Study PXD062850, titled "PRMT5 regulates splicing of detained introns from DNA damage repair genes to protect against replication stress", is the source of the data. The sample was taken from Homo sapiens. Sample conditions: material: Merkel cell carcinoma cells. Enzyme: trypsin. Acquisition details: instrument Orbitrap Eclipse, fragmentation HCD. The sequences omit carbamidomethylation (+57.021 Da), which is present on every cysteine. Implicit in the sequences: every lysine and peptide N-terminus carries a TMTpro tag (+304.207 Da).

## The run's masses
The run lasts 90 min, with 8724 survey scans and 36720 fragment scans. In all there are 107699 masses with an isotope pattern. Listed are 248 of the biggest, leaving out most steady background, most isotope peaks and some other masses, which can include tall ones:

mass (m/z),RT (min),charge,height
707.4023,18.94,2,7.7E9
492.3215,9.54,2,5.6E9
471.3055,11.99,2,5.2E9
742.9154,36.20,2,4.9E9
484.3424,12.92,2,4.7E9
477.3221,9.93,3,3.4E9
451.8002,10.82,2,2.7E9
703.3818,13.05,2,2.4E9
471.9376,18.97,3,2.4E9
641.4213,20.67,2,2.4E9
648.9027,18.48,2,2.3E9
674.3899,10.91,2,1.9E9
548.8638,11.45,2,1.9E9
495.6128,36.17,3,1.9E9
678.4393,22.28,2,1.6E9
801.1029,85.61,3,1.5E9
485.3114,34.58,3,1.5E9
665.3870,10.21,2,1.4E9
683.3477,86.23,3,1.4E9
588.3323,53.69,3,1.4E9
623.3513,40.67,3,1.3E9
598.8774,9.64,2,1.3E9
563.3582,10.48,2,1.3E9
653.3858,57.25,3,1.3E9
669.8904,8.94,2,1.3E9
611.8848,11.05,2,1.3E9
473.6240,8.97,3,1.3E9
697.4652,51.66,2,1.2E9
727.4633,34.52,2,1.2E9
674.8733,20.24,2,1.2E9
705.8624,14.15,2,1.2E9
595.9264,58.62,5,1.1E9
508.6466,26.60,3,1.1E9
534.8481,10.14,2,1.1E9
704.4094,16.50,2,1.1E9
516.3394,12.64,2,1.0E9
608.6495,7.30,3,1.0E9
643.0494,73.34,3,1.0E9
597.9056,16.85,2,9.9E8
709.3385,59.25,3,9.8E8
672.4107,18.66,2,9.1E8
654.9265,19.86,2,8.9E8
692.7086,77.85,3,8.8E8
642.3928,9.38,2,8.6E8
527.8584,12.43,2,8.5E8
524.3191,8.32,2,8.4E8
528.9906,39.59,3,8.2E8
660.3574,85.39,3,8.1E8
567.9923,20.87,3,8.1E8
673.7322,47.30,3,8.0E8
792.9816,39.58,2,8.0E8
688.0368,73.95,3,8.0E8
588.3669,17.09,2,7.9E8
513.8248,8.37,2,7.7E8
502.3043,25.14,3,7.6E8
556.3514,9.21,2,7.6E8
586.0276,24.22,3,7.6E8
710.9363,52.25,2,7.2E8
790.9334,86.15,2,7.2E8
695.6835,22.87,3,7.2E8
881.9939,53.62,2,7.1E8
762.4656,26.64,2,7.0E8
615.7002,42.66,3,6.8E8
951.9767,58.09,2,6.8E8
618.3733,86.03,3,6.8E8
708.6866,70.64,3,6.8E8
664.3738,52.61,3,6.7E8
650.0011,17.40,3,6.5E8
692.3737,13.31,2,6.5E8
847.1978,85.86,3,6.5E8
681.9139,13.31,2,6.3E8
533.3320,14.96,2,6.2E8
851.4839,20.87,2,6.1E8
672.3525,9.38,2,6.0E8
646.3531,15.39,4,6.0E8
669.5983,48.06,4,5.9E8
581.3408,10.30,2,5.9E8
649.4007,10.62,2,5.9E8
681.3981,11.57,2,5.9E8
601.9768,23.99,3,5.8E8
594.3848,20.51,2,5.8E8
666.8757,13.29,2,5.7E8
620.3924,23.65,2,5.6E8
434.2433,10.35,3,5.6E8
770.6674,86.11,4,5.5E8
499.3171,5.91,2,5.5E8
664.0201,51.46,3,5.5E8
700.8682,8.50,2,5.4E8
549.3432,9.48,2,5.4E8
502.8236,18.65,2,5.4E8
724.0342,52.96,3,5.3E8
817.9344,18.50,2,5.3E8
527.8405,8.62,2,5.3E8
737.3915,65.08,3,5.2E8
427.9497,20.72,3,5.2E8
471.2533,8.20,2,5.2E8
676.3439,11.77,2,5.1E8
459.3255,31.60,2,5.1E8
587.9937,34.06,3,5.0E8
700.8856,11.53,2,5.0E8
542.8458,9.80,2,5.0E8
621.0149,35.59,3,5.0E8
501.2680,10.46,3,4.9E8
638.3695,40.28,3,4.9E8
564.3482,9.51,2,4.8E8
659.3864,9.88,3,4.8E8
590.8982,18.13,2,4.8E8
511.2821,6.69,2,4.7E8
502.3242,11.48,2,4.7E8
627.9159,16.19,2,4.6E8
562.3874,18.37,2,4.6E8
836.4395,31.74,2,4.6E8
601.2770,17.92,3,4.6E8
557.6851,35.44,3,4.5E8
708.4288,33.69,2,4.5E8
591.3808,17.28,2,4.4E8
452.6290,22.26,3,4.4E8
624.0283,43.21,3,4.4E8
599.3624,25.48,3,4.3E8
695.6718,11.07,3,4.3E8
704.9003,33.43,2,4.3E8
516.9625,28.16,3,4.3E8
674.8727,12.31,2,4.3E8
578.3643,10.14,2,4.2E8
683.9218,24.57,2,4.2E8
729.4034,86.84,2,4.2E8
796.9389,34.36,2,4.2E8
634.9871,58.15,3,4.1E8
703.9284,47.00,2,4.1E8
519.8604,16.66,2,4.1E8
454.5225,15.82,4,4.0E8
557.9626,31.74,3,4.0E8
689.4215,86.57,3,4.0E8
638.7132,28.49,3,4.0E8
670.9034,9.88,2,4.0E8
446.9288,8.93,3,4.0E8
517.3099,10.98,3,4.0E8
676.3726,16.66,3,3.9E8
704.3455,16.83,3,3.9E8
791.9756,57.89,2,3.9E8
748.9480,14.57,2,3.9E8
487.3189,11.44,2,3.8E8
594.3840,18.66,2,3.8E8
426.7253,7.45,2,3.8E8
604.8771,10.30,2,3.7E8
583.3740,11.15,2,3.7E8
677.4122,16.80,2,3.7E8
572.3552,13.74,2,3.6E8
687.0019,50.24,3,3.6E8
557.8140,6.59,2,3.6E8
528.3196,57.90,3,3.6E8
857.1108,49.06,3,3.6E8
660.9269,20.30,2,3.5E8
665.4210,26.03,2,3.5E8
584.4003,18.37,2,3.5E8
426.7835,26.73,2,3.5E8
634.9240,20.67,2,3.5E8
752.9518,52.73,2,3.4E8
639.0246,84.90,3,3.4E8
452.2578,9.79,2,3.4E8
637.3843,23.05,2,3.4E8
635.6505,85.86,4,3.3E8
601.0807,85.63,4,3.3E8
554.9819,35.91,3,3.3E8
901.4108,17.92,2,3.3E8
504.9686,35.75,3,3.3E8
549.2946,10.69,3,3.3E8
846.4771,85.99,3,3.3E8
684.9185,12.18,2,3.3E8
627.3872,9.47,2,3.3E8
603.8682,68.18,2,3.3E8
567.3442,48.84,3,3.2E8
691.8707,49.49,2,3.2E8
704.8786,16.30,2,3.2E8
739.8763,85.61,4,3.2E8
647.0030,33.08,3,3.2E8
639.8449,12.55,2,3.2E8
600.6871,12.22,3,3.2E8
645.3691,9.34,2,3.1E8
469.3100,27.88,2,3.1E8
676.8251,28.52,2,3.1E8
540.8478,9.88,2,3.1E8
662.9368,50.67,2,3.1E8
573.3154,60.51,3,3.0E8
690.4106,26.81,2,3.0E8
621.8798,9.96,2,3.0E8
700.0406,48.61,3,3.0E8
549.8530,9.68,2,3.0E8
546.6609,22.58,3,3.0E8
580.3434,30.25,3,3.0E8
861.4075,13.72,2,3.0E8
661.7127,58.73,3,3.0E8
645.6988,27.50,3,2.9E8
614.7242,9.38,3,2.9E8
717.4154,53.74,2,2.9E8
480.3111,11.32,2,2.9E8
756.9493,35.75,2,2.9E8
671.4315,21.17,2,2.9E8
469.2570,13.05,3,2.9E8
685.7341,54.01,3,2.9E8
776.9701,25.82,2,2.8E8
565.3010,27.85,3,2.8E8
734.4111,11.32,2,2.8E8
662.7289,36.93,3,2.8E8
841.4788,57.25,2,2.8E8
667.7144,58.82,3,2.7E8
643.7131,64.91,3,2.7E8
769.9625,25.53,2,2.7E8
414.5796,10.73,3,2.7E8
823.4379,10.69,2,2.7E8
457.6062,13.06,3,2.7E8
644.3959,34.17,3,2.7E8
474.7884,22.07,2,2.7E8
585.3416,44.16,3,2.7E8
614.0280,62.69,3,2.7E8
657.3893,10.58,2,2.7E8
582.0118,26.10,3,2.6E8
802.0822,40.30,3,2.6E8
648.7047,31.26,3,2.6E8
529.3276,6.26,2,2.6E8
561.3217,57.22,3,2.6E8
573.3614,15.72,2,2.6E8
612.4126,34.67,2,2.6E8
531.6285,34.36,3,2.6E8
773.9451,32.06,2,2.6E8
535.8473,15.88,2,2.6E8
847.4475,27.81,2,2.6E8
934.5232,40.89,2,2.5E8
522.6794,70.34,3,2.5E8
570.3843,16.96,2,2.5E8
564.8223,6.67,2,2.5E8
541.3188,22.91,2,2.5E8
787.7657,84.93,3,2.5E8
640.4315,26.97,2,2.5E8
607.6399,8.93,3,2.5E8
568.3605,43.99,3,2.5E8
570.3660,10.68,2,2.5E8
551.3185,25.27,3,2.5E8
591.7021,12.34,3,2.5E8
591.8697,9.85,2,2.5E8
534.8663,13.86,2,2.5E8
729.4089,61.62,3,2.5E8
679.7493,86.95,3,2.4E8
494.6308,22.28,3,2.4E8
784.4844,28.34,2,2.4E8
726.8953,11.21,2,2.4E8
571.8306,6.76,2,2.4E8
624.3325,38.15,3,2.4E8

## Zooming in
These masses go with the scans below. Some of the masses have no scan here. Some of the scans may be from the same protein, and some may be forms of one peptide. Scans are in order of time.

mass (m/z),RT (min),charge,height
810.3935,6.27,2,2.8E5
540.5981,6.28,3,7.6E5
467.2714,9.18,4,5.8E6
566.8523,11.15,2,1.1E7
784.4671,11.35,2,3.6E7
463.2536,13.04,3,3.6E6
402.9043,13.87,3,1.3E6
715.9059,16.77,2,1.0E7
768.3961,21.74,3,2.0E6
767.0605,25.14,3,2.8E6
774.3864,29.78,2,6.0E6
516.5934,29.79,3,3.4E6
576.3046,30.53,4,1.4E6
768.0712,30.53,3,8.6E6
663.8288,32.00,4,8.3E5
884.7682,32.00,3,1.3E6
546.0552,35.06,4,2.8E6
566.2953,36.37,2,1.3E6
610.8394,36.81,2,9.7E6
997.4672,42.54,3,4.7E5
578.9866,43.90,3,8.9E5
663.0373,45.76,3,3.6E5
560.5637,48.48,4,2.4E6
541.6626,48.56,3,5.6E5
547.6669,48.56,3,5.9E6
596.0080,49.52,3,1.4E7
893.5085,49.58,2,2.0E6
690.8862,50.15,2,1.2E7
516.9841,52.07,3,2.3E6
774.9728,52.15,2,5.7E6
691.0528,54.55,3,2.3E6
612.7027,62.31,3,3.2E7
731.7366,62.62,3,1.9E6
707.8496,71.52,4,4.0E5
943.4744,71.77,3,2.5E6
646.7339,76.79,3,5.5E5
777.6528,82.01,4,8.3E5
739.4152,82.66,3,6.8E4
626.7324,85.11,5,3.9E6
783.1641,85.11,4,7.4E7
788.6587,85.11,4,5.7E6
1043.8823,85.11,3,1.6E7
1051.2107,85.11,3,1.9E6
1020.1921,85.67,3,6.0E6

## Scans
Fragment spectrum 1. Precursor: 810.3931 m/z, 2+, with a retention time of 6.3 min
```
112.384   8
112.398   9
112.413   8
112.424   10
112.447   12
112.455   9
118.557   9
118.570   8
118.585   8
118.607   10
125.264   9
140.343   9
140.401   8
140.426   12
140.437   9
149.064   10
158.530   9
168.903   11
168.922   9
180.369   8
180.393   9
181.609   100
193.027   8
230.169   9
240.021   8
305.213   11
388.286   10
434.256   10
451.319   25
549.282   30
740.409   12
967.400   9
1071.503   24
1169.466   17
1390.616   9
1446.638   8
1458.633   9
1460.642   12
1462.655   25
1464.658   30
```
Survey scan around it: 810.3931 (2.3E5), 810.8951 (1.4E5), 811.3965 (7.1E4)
Potential peptides:
1. EDGCNSSDK [0.99]
Interpreted peaks: intact tag (305.213), b1 (434.256), y1 (451.319), b2 (549.282), y4 (740.409), b6 (967.400), y7 (1071.503), b8 (1169.466)

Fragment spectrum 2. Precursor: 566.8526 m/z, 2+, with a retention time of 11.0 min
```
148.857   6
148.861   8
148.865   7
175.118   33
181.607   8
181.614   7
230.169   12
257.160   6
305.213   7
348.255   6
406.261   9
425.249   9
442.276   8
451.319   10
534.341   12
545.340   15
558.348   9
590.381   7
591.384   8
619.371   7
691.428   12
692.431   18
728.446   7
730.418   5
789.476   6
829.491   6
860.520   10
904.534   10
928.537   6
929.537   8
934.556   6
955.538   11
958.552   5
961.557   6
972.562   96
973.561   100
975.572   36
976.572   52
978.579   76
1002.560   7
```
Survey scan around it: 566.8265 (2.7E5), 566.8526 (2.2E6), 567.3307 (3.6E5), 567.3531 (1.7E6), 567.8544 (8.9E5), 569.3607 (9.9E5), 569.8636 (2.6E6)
Potential peptides:
1. TLATPAVR [0.90]
Interpreted peaks: y1 (175.118), y2-NH3 (257.160), intact tag (305.213), b1 (406.261), y4-NH3 (425.249), y4 (442.276), b3 (590.381), b4 (691.428)

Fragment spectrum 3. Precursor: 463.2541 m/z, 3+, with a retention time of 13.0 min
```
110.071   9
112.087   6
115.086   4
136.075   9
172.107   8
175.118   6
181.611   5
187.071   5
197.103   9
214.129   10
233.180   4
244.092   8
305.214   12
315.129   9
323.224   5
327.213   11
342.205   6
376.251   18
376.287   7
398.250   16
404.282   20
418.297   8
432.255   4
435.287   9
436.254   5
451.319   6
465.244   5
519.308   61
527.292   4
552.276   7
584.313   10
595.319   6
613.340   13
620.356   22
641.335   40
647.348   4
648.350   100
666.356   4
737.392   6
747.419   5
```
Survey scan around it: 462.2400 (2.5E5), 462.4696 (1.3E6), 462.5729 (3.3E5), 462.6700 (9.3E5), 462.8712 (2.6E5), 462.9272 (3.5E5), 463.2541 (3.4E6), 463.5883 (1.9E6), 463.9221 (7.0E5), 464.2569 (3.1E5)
Potential peptides: not identified

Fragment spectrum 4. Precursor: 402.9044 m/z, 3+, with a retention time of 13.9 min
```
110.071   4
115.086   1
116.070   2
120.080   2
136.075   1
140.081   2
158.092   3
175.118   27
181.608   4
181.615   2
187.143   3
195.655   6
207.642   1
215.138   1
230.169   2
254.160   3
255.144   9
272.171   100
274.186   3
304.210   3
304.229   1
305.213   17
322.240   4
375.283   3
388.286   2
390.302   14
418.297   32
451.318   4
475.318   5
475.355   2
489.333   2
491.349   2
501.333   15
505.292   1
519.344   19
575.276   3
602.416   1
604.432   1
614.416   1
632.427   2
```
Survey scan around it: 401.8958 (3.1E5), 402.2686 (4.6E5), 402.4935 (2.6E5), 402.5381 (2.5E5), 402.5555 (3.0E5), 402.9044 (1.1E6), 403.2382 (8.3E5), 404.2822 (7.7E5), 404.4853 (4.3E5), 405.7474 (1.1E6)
Potential peptides:
1. ITLTSDPR [0.75]
Interpreted peaks: y1-NH3 (158.092), y1 (175.118), int TL-CO (187.143), int TL (215.138), y2-H2O (254.160), y2-NH3 (255.144), y2 (272.171), intact tag (305.213), a1 (390.302), b1 (418.297), a2 (491.349), b2-H2O (501.333), b2 (519.344), y5 (575.276), a3 (604.432), b3-H2O (614.416), b3 (632.427)

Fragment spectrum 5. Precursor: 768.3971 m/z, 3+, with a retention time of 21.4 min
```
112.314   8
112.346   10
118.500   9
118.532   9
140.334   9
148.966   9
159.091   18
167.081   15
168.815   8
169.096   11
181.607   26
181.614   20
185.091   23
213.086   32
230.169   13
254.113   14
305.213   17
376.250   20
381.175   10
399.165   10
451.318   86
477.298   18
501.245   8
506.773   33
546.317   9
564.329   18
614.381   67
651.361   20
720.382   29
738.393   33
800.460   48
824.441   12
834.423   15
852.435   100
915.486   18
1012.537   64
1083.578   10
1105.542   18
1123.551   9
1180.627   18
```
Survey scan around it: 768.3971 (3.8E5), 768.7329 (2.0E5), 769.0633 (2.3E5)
Potential peptides:
1. ATSSSNPSSPAPDWYK [0.99]
Interpreted peaks: Imm-W (159.091), int PS-H2O (167.081), int PA (169.096), int PS (185.091), int PD (213.086), intact tag (305.213), b1 (376.250), int PAPD (381.175), int PDW (399.165), y1 (451.318), b2 (477.298), y5++ (506.773), b3-H2O (546.317), b3 (564.329), y2 (614.381), b4 (651.361), b5-H2O (720.382), b5 (738.393), y3 (800.460), a6 (824.441), b6-H2O (834.423), b6 (852.435), y4 (915.486), y5 (1012.537), y6 (1083.578), b9-H2O (1105.542), b9 (1123.551), y7 (1180.627)

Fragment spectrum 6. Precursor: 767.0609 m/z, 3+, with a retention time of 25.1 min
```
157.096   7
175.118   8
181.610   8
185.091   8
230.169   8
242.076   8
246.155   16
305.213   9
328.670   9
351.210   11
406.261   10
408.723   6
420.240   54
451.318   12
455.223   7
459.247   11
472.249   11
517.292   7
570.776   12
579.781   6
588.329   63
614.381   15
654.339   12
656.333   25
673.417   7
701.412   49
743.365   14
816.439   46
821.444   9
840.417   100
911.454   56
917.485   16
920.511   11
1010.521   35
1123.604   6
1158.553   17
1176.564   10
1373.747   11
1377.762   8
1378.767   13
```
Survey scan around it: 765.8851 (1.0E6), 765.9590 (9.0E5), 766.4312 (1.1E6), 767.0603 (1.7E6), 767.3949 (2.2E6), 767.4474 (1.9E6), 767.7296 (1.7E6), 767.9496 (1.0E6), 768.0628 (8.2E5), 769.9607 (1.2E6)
Potential peptides:
1. DPALDTN[Deamidated]GSLVAPSPSPEAR [0.95]
Interpreted peaks: int PS-CO (157.096), y1 (175.118), int PS (185.091), y2 (246.155), intact tag (305.213), y6++ (328.670), b1 (420.240), y4-NH3 (455.223), y4 (472.249), b2 (517.292), b3 (588.329), y6 (656.333), a4 (673.417), b4 (701.412), y7 (743.365), b5 (816.439), y8 (840.417), y9 (911.454), b6 (917.485), y10 (1010.521), y11 (1123.604), b9-H2O (1158.553), b9 (1176.564)

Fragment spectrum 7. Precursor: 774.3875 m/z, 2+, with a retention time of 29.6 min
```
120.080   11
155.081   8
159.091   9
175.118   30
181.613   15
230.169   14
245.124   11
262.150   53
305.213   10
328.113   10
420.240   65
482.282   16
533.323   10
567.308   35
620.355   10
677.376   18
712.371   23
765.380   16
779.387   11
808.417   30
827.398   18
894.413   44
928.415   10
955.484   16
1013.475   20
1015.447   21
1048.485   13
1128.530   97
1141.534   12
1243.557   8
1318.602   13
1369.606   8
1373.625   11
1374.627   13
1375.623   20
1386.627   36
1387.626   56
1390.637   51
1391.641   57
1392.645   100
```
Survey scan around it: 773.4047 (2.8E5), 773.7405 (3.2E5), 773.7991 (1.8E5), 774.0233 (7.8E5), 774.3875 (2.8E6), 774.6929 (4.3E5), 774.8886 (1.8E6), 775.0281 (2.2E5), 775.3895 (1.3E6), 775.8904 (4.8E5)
Potential peptides:
1. DLSGMFTTESR [0.99]
Interpreted peaks: Imm-F (120.080), y1 (175.118), y2-NH3 (245.124), y2 (262.150), intact tag (305.213), b1 (420.240), b2 (533.323), b3 (620.355), b4 (677.376), precursor-H2O++ (765.380), b5 (808.417), y8 (928.415), b6 (955.484), y9 (1015.447), y10 (1128.530)

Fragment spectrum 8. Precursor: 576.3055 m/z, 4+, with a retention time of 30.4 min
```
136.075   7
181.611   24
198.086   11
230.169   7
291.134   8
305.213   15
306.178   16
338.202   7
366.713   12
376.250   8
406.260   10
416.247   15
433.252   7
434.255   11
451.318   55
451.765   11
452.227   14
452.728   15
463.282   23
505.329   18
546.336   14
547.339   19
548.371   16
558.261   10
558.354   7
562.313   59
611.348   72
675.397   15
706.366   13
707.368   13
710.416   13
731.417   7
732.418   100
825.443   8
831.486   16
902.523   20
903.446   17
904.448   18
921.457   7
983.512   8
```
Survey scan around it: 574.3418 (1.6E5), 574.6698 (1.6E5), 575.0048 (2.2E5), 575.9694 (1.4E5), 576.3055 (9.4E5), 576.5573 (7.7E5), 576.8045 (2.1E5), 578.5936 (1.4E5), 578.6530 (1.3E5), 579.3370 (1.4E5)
Potential peptides:
1. AADIGVAMGQTGTDVCK [0.99]
Interpreted peaks: intact tag (305.213), y2++ (306.178), b1 (376.250), y1 (451.318), b3 (562.313), y2 (611.348), b4 (675.397), y3 (710.416), b5 (732.418), y4 (825.443), b6 (831.486), b7 (902.523), y6 (983.512)

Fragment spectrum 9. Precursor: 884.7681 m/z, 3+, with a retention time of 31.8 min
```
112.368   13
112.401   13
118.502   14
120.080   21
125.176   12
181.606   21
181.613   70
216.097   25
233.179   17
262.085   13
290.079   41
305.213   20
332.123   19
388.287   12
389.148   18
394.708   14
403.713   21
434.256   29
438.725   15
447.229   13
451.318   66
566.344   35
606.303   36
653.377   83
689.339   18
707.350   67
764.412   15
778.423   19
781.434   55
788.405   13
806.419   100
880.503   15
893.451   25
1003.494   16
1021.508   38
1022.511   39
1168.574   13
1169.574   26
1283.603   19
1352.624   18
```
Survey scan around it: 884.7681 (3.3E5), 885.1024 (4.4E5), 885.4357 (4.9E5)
Potential peptides:
1. EGDTVSQFDSICEVQSDK [0.99]
Interpreted peaks: Imm-F (120.080), int SQ (216.097), int CE-CO (262.085), int CE (290.079), intact tag (305.213), int CEV (389.148), b1 (434.256), y1 (451.318), y2 (566.344), b3 (606.303), y3 (653.377), b4-H2O (689.339), b4 (707.350), y4-NH3 (764.412), a5 (778.423), y4 (781.434), b5-H2O (788.405), b5 (806.419), y5 (880.503), b6 (893.451), b7-H2O (1003.494), b7 (1021.508), b7 iso1 (1022.511), b8 (1168.574), y7 (1169.574), b9 (1283.603), b10-H2O (1352.624)

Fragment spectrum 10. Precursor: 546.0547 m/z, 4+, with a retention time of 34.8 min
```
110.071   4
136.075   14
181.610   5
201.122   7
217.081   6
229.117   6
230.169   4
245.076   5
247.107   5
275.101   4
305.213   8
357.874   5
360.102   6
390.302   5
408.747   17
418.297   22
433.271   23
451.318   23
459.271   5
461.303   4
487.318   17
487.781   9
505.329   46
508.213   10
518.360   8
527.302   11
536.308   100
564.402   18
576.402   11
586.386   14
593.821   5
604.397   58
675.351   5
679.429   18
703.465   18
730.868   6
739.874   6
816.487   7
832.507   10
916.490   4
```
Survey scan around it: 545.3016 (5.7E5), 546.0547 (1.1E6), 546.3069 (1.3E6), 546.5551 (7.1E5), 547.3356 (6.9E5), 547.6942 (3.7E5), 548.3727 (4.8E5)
Potential peptides:
1. LSVVEYDPGTHDLK [0.99]
Interpreted peaks: Imm-H (110.071), Imm-Y (136.075), int VE-CO (201.122), int VE (229.117), intact tag (305.213), y7+++ (357.874), a1 (390.302), y4++ (408.747), b1 (418.297), y1 (451.318), y5++ (459.271), b2-H2O (487.318), y6++ (487.781), b2 (505.329), int PGTHD (508.213), y7-H2O++ (527.302), y7++ (536.308), y2 (564.402), a3 (576.402), b3-H2O (586.386), y8++ (593.821), b3 (604.397), y9++ (675.351), y3 (679.429), b4 (703.465), y10-H2O++ (730.868), y10++ (739.874), y4 (816.487), b5 (832.507)

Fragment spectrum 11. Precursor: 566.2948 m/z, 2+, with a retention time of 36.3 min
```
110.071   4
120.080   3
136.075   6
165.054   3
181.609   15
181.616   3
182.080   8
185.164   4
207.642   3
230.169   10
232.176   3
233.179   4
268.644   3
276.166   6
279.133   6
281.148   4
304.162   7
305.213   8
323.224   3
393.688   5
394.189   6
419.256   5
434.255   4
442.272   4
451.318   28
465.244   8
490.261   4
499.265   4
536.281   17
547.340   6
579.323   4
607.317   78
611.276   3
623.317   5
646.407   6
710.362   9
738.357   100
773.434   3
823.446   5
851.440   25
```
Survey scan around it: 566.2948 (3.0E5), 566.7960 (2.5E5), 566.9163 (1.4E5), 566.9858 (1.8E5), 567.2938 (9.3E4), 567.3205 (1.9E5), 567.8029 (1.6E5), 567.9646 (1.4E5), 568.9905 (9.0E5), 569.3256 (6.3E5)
Potential peptides:
1. CAAMLVY [0.99]
Interpreted peaks: Imm-Y (136.075), y1 (182.080), y2 (281.148), intact tag (305.213), b1 (465.244), b2 (536.281), a3 (579.323), b3 (607.317), a4 (710.362), b4 (738.357), a5 (823.446), b5 (851.440)

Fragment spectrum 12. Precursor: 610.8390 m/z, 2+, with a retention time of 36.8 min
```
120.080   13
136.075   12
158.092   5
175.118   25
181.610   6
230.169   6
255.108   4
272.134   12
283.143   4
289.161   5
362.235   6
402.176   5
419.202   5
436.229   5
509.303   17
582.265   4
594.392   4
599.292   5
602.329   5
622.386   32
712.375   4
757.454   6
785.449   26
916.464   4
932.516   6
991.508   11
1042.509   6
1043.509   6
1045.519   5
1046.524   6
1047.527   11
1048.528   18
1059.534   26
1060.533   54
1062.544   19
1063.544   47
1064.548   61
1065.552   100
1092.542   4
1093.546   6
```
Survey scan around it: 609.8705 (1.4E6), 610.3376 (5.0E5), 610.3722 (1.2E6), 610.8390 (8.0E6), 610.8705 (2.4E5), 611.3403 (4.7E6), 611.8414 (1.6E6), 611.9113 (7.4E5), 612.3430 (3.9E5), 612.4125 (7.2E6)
Potential peptides:
1. GFLYFNR [0.99]
Interpreted peaks: Imm-F (120.080), Imm-Y (136.075), y1-NH3 (158.092), y1 (175.118), y2-NH3 (272.134), y2 (289.161), b1 (362.235), y3-NH3 (419.202), y3 (436.229), b2 (509.303), y4-NH3 (582.265), a3 (594.392), y4 (599.292), precursor-NH3++ (602.329), b3 (622.386), y5 (712.375), a4 (757.454), b4 (785.449), b5 (932.516)

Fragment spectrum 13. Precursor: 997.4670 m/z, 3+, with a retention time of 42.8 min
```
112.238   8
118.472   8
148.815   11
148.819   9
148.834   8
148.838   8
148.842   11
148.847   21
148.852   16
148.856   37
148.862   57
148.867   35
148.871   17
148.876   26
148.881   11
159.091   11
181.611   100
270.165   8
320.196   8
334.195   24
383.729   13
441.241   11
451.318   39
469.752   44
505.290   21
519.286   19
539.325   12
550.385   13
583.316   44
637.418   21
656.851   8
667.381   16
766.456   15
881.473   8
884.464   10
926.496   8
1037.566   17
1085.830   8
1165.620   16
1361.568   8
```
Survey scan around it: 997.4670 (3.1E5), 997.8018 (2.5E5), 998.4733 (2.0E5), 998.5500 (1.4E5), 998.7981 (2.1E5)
Potential peptides:
1. PHQVDGVQFMWDCCCESVK [0.99]
Interpreted peaks: Imm-W (159.091), b2++ (270.165), b3++ (334.195), b4++ (383.729), b5++ (441.241), y1 (451.318), b6++ (469.752), b7++ (519.286), b2 (539.325), y2 (550.385), b8++ (583.316), y3 (637.418), b9++ (656.851), b3 (667.381), b4 (766.456), b5 (881.473), y5 (926.496), b7 (1037.566), b8 (1165.620), y8 (1361.568)

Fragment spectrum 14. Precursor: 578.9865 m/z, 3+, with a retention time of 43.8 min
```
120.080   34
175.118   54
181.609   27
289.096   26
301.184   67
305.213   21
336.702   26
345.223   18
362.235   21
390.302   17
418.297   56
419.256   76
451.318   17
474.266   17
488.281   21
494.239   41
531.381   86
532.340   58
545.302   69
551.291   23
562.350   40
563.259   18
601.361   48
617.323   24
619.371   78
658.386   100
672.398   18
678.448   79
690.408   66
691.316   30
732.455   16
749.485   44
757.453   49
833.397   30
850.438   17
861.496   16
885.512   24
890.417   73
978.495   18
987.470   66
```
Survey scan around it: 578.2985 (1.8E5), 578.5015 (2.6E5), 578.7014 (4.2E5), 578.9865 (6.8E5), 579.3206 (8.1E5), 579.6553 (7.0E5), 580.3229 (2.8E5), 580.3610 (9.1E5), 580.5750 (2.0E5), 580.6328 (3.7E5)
Potential peptides:
1. NISACQVIAEAVR [0.99]
Interpreted peaks: y1 (175.118), int CQ (289.096), intact tag (305.213), y3 (345.223), b1 (419.256), y4 (474.266), b2 (532.340), y5 (545.302), b3-H2O (601.361), b3 (619.371), y6 (658.386), b4-H2O (672.398), b4 (690.408), y7 (757.453), b5 (850.438), y8 (885.512), b6 (978.495)

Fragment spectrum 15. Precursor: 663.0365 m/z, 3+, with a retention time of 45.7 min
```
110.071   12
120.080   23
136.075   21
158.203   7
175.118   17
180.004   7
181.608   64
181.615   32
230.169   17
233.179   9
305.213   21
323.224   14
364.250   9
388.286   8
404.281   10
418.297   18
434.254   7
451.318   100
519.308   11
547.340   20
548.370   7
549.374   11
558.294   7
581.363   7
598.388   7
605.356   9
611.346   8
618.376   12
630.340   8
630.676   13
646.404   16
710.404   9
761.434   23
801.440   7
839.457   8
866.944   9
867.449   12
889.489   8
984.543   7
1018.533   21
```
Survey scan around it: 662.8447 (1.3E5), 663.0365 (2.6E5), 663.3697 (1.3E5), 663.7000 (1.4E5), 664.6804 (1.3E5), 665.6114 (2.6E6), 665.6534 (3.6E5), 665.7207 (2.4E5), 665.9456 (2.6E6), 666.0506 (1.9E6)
Potential peptides:
1. LEVDQELSNGFK [0.99]
Interpreted peaks: Imm-F (120.080), intact tag (305.213), b1 (418.297), y1 (451.318), b2 (547.340), y2-NH3 (581.363), y2 (598.388), b3 (646.404), b4 (761.434), y5-NH3 (839.457), b5 (889.489), b6 (1018.533)

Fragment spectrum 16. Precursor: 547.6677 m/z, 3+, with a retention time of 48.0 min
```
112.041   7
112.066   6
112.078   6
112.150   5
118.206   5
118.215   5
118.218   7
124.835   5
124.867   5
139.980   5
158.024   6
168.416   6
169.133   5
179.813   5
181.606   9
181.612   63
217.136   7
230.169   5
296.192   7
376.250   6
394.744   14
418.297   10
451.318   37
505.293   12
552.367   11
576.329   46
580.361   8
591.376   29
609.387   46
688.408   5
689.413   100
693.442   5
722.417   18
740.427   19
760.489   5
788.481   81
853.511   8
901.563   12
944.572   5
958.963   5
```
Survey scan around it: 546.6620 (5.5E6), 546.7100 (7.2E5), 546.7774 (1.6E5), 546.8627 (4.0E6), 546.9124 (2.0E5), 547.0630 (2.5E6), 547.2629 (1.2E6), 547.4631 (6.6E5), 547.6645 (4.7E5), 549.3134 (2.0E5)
Potential peptides:
1. AEALVLMGTK [0.99]
Interpreted peaks: y3-H2O++ (296.192), b1 (376.250), y1 (451.318), b2 (505.293), y2 (552.367), b3 (576.329), y3-H2O (591.376), y3 (609.387), b4 (689.413), y4-H2O (722.417), y4 (740.427), a5 (760.489), b5 (788.481), y5 (853.511), b6 (901.563)

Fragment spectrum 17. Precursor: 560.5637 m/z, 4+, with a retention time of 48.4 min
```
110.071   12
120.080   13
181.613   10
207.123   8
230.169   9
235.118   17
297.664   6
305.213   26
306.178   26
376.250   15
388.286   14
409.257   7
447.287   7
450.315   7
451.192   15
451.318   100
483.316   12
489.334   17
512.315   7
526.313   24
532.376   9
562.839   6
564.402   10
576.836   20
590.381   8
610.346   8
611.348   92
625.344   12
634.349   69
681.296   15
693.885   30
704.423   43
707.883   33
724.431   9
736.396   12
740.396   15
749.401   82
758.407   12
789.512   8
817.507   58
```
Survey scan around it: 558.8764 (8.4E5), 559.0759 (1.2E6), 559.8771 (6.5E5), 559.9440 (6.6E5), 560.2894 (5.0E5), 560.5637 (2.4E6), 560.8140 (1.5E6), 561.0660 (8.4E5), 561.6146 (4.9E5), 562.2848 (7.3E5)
Potential peptides:
1. ALTNLPHTDFTLCK [0.99]
Interpreted peaks: Imm-H (110.071), Imm-F (120.080), int PH-CO (207.123), int PH (235.118), y2-NH3++ (297.664), intact tag (305.213), y2++ (306.178), b1 (376.250), int PHTD (451.192), y1 (451.318), b2 (489.334), b7++ (526.313), b8++ (576.836), b3 (590.381), y2 (611.348), b9-H2O++ (625.344), b9++ (634.349), b4 (704.423), b10++ (707.883), y3 (724.431), b11-H2O++ (749.401), b11++ (758.407), a5 (789.512), b5 (817.507)

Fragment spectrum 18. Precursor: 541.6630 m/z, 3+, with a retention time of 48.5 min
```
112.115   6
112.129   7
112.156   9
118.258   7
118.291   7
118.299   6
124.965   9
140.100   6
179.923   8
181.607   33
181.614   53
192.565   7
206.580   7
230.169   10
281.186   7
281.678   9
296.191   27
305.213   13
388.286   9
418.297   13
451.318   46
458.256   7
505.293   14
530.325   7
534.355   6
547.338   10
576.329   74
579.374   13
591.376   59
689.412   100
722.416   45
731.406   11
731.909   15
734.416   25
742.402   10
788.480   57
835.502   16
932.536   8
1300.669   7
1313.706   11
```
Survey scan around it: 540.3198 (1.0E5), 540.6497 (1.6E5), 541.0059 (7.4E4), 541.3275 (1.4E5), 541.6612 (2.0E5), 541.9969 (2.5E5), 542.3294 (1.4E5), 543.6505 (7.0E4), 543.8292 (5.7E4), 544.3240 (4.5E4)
Compared with scan 16, this peptide measures about 18.01 Da lighter. Recurring here: scan 16's b2, b3, b4, b5 and y1. Moved by the same mass: that scan's y2 to 534.355, y3 to 591.376, y4 to 722.416, y5 to 835.502.
Potential peptides:
1. AEALVLMGT[Dehydrated]K [0.90]
Interpreted peaks: y3++ (296.191), intact tag (305.213), y1 (451.318), b2 (505.293), y2 (534.355), b3 (576.329), y3 (591.376), b4 (689.412), y4 (722.416), b5 (788.480), y5 (835.502)

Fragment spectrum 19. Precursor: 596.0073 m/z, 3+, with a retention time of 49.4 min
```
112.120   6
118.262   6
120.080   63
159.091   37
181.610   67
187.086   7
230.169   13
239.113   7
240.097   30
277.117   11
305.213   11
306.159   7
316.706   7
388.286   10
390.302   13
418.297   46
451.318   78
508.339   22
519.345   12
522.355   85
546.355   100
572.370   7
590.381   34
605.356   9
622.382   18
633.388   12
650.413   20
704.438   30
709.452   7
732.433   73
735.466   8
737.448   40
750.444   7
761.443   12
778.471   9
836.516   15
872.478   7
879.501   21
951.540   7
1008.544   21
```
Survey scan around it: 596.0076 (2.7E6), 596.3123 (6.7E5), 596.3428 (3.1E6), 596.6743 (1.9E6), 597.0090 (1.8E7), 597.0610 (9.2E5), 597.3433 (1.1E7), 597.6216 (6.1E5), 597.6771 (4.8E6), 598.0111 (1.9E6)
Potential peptides:
1. LQWFEQQAK [0.99]
Interpreted peaks: Imm-F (120.080), Imm-W (159.091), int FE (277.117), intact tag (305.213), a1 (390.302), b1 (418.297), y1 (451.318), y2 (522.355), b2 (546.355), y3-NH3 (633.388), y3 (650.413), a3 (704.438), b3 (732.433), y4-NH3 (761.443), y4 (778.471), b4 (879.501), b5 (1008.544)

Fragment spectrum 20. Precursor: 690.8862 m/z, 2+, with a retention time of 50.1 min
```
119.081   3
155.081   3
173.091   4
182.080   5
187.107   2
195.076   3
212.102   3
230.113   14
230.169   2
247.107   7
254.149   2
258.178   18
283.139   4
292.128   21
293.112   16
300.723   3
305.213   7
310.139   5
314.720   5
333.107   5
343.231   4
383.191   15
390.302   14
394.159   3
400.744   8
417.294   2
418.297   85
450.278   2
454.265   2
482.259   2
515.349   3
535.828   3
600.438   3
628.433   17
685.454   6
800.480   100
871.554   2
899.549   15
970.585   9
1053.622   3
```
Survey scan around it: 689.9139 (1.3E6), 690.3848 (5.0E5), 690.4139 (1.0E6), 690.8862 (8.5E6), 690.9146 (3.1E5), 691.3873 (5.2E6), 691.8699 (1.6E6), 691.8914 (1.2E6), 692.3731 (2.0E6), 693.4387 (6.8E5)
Potential peptides:
1. LPIGDVATQY [0.99]
Interpreted peaks: int AT-H2O (155.081), int AT (173.091), y1 (182.080), int TQ-H2O (212.102), int TQ (230.113), y2-H2O (292.128), y2-NH3 (293.112), intact tag (305.213), y2 (310.139), int PIGD (383.191), a1 (390.302), y3-NH3 (394.159), b1 (418.297), int PIGDV (482.259), b2 (515.349), a3 (600.438), b3 (628.433), b4 (685.454), b5 (800.480), a6 (871.554), b6 (899.549), b7 (970.585), b8-H2O (1053.622)

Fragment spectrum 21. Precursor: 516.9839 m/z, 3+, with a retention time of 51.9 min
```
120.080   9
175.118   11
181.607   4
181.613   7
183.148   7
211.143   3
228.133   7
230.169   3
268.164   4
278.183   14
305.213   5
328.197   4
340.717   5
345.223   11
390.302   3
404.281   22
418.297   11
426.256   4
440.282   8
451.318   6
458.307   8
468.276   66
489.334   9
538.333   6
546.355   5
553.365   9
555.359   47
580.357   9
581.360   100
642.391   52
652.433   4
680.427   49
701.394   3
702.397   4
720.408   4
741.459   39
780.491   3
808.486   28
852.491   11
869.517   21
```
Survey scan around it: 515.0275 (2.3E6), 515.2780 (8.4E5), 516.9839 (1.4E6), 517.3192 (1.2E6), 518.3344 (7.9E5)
Potential peptides:
1. YIVQVSPLGIR [0.99]
Interpreted peaks: y1 (175.118), int PL-CO (183.148), int PL (211.143), int VQ (228.133), int PLG (268.164), y5++ (278.183), intact tag (305.213), y3-NH3 (328.197), y3 (345.223), y8-H2O++ (426.256), a1 (440.282), y4 (458.307), b1 (468.276), y5-NH3 (538.333), a2 (553.365), y5 (555.359), b2 (581.360), y6 (642.391), a3 (652.433), b3 (680.427), y7 (741.459), a4 (780.491), b4 (808.486), y8-NH3 (852.491), y8 (869.517)

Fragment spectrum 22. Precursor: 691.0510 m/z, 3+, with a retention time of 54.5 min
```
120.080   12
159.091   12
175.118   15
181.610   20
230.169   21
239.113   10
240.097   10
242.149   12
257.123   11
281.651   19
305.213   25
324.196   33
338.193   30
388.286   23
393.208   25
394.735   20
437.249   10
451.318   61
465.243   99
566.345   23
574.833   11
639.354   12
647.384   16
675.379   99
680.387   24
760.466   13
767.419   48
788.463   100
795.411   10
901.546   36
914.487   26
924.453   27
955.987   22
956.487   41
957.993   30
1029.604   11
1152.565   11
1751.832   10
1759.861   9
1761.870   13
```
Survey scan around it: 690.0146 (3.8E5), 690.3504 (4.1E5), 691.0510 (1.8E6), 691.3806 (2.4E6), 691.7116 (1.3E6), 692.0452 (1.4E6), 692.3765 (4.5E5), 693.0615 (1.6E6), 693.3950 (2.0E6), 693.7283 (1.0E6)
Potential peptides:
1. CPLLLQQFSNDK [0.99]
Interpreted peaks: Imm-F (120.080), int LQ (242.149), int QQ (257.123), intact tag (305.213), a1 (437.249), y1 (451.318), b1 (465.243), y2 (566.345), a3 (647.384), b3 (675.379), y3 (680.387), a4 (760.466), y4 (767.419), b4 (788.463), b5 (901.546), y5 (914.487), b6 (1029.604)

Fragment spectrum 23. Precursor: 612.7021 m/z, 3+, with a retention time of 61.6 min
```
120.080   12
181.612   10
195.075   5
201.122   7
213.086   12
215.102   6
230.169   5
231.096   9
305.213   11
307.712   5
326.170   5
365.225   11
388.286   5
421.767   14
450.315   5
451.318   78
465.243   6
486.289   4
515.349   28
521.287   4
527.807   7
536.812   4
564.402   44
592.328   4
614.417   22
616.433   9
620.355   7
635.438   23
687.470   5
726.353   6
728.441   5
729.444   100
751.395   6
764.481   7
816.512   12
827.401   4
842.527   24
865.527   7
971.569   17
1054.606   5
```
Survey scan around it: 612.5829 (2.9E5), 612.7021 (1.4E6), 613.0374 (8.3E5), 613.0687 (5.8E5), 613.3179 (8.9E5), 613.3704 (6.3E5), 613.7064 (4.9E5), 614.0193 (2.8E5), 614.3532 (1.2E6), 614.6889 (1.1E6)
Potential peptides:
1. PLVDIETEALK [0.99]
Interpreted peaks: int ET-H2O (213.086), int VD (215.102), int ET (231.096), intact tag (305.213), y1 (451.318), b2 (515.349), y2 (564.402), b3 (614.417), y3 (635.438), b4 (729.444), y4 (764.481), b5 (842.527), y5 (865.527), b6 (971.569), b7-H2O (1054.606)

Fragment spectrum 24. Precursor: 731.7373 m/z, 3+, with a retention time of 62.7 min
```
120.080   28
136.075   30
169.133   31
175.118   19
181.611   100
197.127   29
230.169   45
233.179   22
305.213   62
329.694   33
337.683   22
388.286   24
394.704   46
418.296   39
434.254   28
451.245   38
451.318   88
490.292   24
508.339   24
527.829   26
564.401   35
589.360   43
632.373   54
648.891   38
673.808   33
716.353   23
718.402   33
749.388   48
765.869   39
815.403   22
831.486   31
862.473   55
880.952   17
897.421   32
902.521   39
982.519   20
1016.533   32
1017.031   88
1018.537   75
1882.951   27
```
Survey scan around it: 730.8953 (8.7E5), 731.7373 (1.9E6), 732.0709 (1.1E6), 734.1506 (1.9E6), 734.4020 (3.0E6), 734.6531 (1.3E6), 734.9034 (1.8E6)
Potential peptides:
1. ENAYDLEANLAVLK with a sodium ion in place of a proton (+21.982 Da) (unlocalised) [0.40]
Interpreted peaks: Imm-Y (136.075), intact tag (305.213), b1 (434.254), y1 (451.318), y2 (564.401), y9++ (648.891), b5 (897.421)

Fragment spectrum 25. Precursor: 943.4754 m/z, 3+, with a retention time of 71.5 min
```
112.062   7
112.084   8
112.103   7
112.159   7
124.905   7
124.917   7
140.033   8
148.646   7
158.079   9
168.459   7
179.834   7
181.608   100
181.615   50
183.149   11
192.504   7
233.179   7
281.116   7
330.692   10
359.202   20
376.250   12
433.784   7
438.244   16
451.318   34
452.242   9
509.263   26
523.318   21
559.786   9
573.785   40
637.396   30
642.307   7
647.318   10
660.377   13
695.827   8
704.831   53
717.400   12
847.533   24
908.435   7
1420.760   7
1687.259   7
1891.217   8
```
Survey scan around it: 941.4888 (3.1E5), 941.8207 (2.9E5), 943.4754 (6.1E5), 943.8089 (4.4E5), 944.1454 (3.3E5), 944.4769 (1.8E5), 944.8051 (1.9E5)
Potential peptides:
1. AFHGWNEFDISEDEPLWK [0.99]
Interpreted peaks: b3++ (330.692), b4++ (359.202), b1 (376.250), y1 (451.318), b5++ (452.242), b6++ (509.263), b2 (523.318), b7++ (573.785), y2 (637.396), b8++ (647.318), b3 (660.377), b9-H2O++ (695.827), b9++ (704.831), b4 (717.400), y4 (847.533), y9 (1420.760)

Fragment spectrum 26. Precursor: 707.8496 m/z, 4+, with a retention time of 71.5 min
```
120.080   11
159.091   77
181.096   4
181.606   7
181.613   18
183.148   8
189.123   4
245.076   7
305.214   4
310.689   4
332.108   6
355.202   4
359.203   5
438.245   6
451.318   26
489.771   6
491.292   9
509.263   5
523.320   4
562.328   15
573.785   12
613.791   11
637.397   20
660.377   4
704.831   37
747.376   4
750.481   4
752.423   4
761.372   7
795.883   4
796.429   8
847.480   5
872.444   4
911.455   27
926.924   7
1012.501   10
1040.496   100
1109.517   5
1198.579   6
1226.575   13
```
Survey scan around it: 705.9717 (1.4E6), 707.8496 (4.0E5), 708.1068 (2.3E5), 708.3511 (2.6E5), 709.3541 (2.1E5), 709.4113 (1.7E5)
The same neutral mass as scan 25, in a different charge state and at about the same time. The peaks in common include scan 25's b2, b3, b4++, b6++, b7++, b9++, y1 and y2.
Potential peptides:
1. AFHGWNEFDISEDEPLWK [0.90]
Interpreted peaks: Imm-F (120.080), Imm-W (159.091), int ED (245.076), intact tag (305.214), y2-NH3++ (310.689), int SED (332.108), b4++ (359.203), y1 (451.318), b6++ (509.263), b2 (523.320), b7++ (573.785), y2 (637.397), b3 (660.377), b9++ (704.831), y3 (750.481), b10++ (761.372), b11-H2O++ (795.883), b13++ (926.924)

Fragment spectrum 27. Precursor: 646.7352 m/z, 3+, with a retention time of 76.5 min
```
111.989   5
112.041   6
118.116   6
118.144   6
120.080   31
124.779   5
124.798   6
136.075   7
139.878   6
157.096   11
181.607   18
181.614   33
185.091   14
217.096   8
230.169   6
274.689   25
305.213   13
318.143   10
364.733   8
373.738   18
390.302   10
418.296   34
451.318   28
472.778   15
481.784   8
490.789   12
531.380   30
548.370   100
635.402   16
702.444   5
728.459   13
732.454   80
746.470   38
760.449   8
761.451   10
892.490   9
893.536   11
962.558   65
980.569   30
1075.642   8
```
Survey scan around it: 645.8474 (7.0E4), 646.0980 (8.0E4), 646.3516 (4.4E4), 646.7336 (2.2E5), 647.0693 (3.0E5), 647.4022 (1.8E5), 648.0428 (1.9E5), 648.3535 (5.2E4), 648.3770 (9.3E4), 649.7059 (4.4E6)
Potential peptides:
1. IINTFSILPSPK [0.99]
Interpreted peaks: Imm-F (120.080), int PS-CO (157.096), int PS (185.091), y2++ (274.689), intact tag (305.213), a1 (390.302), b1 (418.296), y1 (451.318), b2 (531.380), y2 (548.370), y3 (635.402), b4-H2O (728.459), y4 (732.454), b4 (746.470), b5 (893.536), b6-H2O (962.558), b6 (980.569), b7-H2O (1075.642)

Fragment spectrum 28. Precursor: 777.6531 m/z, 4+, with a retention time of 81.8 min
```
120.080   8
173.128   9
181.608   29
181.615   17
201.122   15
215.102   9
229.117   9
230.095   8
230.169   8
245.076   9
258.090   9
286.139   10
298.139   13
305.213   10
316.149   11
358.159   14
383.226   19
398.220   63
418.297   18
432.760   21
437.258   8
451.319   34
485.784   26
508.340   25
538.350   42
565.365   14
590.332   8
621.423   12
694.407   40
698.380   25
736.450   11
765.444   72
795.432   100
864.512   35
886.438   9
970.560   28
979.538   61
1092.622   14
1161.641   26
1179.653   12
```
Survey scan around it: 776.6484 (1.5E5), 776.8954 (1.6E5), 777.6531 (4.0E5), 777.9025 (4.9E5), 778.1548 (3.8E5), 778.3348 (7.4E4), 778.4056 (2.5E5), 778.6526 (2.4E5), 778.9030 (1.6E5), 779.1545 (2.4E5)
Potential peptides:
1. LFEAVDLSIDESSLTGETTPCSK [0.99]
Interpreted peaks: Imm-F (120.080), int LS-CO (173.128), int LS (201.122), int VD (215.102), int DL (229.117), int PC-CO (230.095), int DE (245.076), int PC (258.090), int AVD (286.139), int DLS-H2O (298.139), intact tag (305.213), int DLS (316.149), int IDE (358.159), y4++ (398.220), b1 (418.297), y1 (451.319), y2 (538.350), b2 (565.365), b3 (694.407), y3 (698.380), b4 (765.444), y4 (795.432), b5 (864.512), b6 (979.538), b7 (1092.622), b8-H2O (1161.641), b8 (1179.653)

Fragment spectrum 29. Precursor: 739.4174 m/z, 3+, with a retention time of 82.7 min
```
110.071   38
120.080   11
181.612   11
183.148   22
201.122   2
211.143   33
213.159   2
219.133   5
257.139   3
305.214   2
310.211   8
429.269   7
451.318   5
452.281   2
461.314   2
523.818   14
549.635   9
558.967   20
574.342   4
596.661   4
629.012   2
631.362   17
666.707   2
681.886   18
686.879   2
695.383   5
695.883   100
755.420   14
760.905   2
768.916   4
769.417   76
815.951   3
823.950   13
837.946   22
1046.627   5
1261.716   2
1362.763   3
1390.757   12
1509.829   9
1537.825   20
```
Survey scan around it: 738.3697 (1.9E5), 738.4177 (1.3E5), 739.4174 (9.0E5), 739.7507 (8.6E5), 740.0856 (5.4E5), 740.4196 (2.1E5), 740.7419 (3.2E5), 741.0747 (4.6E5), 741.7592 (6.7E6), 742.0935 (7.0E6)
Potential peptides:
1. RPLIFDTNEFHIPLVT [0.99]
Interpreted peaks: Imm-H (110.071), Imm-F (120.080), int PL-CO (183.148), y2-H2O (201.122), int PL (211.143), int LV (213.159), y2 (219.133), intact tag (305.214), int PLV (310.211), y4 (429.269), b1 (461.314), b6++ (523.818), b7++ (574.342), b8++ (631.362), b9-H2O++ (686.879), b9++ (695.883), b10-NH3++ (760.905), b10++ (769.417), b11++ (837.946), b6 (1046.627), b8 (1261.716), a9 (1362.763), b9 (1390.757), a10 (1509.829), b10 (1537.825)

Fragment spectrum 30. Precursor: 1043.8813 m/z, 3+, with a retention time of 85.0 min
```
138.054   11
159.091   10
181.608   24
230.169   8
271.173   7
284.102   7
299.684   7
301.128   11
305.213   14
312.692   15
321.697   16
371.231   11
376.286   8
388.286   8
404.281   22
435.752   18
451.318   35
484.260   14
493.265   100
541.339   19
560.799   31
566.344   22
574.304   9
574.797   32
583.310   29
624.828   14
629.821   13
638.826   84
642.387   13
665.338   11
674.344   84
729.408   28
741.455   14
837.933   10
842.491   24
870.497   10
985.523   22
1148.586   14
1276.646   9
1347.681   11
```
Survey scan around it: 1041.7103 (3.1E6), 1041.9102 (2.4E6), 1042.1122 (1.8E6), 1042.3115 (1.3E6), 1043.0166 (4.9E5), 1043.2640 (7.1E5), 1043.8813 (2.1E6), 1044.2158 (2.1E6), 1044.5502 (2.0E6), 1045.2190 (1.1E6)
Potential peptides:
1. VHTVEDYQAIVDAEWNILYDK [0.99]
Interpreted peaks: Imm-W (159.091), b2++ (271.173), int WN (301.128), intact tag (305.213), b3-H2O++ (312.692), b3++ (321.697), b4++ (371.231), a1 (376.286), b1 (404.281), b5++ (435.752), y1 (451.318), b6-H2O++ (484.260), b6++ (493.265), b2 (541.339), y2 (566.344), b7++ (574.797), b8-H2O++ (629.821), b8++ (638.826), b3 (642.387), b9-H2O++ (665.338), b9++ (674.344), y3 (729.408), b4 (741.455), b12++ (837.933), y4 (842.491), b5 (870.497), b6 (985.523), b7 (1148.586), b8 (1276.646), b9 (1347.681)

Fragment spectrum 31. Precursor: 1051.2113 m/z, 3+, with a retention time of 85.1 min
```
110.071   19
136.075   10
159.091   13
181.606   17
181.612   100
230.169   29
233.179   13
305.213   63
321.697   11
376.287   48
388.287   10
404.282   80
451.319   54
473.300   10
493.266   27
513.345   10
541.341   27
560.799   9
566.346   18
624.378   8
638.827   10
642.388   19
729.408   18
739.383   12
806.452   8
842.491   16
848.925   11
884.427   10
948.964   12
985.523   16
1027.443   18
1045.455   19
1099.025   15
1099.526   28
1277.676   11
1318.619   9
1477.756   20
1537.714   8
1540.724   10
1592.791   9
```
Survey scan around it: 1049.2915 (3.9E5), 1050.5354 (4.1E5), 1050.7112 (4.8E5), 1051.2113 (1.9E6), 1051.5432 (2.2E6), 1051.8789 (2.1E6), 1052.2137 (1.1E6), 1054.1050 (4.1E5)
Against scan 30, the neutral mass is about 21.99 Da heavier. Recurring here: scan 30's b3++, b6, b6++, b8++, y1, y2, y3 and y4. Moved by the same mass, divided by the ion's charge: scan 30's b12++ to 848.925.
Potential peptides:
1. VHTVEDYQAIVDAEWNILYDK and a sodium ion in place of a proton (+21.982 Da), position not fixed by the fragments [0.90]
Interpreted peaks: Imm-H (110.071), Imm-Y (136.075), Imm-W (159.091), intact tag (305.213), b3++ (321.697), a1 (376.287), b1 (404.282), y1 (451.319), b6++ (493.266), a2 (513.345), b2 (541.341), y2 (566.346), b3-H2O (624.378), b8++ (638.827), b3 (642.388), y3 (729.408), y4 (842.491), b12++ (848.925), b14++ (948.964), b6 (985.523), b16++ (1099.025), b16++ iso1 (1099.526), y10 (1592.791)

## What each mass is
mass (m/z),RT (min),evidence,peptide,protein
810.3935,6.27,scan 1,EDGCNSSDK,ATRX
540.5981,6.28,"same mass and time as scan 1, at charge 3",EDGCNSSDK,ATRX
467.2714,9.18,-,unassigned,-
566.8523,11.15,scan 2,TLATPAVR,DBT
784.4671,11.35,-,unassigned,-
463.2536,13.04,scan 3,unassigned,-
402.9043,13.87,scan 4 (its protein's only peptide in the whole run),ITLTSDPR (uncertain),"UFM1, if the peptide is right (rests on one peptide)"
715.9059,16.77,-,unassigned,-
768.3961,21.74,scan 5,ATSSSNPSSPAPDWYK,ATRX
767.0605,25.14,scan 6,DPALDTN[Deamidated]GSLVAPSPSPEAR,LDB3
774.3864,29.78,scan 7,DLSGMFTTESR,CPSF1
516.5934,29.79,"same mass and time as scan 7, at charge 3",DLSGMFTTESR,CPSF1
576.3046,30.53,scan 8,AADIGVAMGQTGTDVCK,ATP2C1
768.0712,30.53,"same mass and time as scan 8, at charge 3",AADIGVAMGQTGTDVCK,ATP2C1
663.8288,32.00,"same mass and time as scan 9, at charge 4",EGDTVSQFDSICEVQSDK,DBT
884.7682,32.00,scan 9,EGDTVSQFDSICEVQSDK,DBT
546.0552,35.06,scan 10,LSVVEYDPGTHDLK,CPSF1
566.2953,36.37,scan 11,CAAMLVY,CPSF1
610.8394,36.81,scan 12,GFLYFNR,CPSF1
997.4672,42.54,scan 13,PHQVDGVQFMWDCCCESVK,ATRX
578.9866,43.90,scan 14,NISACQVIAEAVR,CCT7
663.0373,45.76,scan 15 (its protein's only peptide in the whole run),LEVDQELSNGFK,TOR1AIP1 (rests on one peptide)
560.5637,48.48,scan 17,ALTNLPHTDFTLCK,EIF3K
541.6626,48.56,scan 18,AEALVLMGT[Dehydrated]K,POLR3A
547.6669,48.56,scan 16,AEALVLMGTK,POLR3A
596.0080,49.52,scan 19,LQWFEQQAK,ZNF622
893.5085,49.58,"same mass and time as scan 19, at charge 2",LQWFEQQAK,ZNF622
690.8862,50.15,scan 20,LPIGDVATQY,CCT7
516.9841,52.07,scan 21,YIVQVSPLGIR,CPSF1
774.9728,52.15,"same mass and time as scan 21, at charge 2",YIVQVSPLGIR,CPSF1
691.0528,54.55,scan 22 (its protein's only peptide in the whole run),CPLLLQQFSNDK,SUV39H2 (rests on one peptide)
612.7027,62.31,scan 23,PLVDIETEALK,DBT
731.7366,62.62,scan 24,ENAYDLEANLAVLK + a sodium ion in place of a proton (+21.982 Da) (site open) (only a guess),"EIF3K, if the peptide is right"
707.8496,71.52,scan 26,AFHGWNEFDISEDEPLWK,ATP2C1
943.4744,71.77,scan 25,AFHGWNEFDISEDEPLWK,ATP2C1
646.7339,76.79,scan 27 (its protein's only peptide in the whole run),IINTFSILPSPK,TUBB8 (or a close relative) (rests on one peptide)
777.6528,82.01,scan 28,LFEAVDLSIDESSLTGETTPCSK,ATP2C1
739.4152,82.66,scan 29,RPLIFDTNEFHIPLVT,POLR3A
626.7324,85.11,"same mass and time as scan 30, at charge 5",VHTVEDYQAIVDAEWNILYDK,CCT7
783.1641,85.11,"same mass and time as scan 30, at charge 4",VHTVEDYQAIVDAEWNILYDK,CCT7
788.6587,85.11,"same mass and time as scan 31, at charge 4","VHTVEDYQAIVDAEWNILYDK, carrying a sodium ion in place of a proton (+21.982 Da) at an undetermined site",CCT7
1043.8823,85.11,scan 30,VHTVEDYQAIVDAEWNILYDK,CCT7
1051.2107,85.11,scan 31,"VHTVEDYQAIVDAEWNILYDK and a sodium ion in place of a proton (+21.982 Da), position not fixed by the fragments",CCT7
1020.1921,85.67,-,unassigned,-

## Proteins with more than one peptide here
- Scans 1, 5 and 13: 3 peptides of Transcriptional regulator ATRX (ATRX, P46100). These scans cover residues 1119-1127, 1562-1580 and 1988-2003 of its 2492 residues.
- Scans 2, 9 and 23: 3 peptides of Lipoamide acyltransferase component of branched-chain alpha-keto acid dehydrogenase complex, mitochondrial (DBT, P11182). These scans cover residues 88-105, 134-144 and 171-178 of its 482 residues.
- Scans 7, 10, 11, 12 and 21: 5 peptides of Cleavage and polyadenylation specificity factor subunit 1 (CPSF1, Q10570). These scans cover residues 103-116, 149-155, 617-627, 703-713 and 986-992 of its 1443 residues.
- Scans 8, 25, 26 and 28: 3 peptides of Calcium-transporting ATPase type 2C member 1 (ATP2C1, P98194). These scans cover residues 56-73, 175-197 and 654-670 of its 919 residues.
- Scans 14, 20, 30 and 31: 3 peptides of T-complex protein 1 subunit eta (CCT7, Q99832). These scans cover residues 25-37, 257-277 and 293-302 of its 543 residues.
- Scans 16, 18 and 29: 2 peptides of DNA-directed RNA polymerase III subunit RPC1 (POLR3A, O14802). These scans cover residues 517-526 and 1375-1390 of its 1390 residues.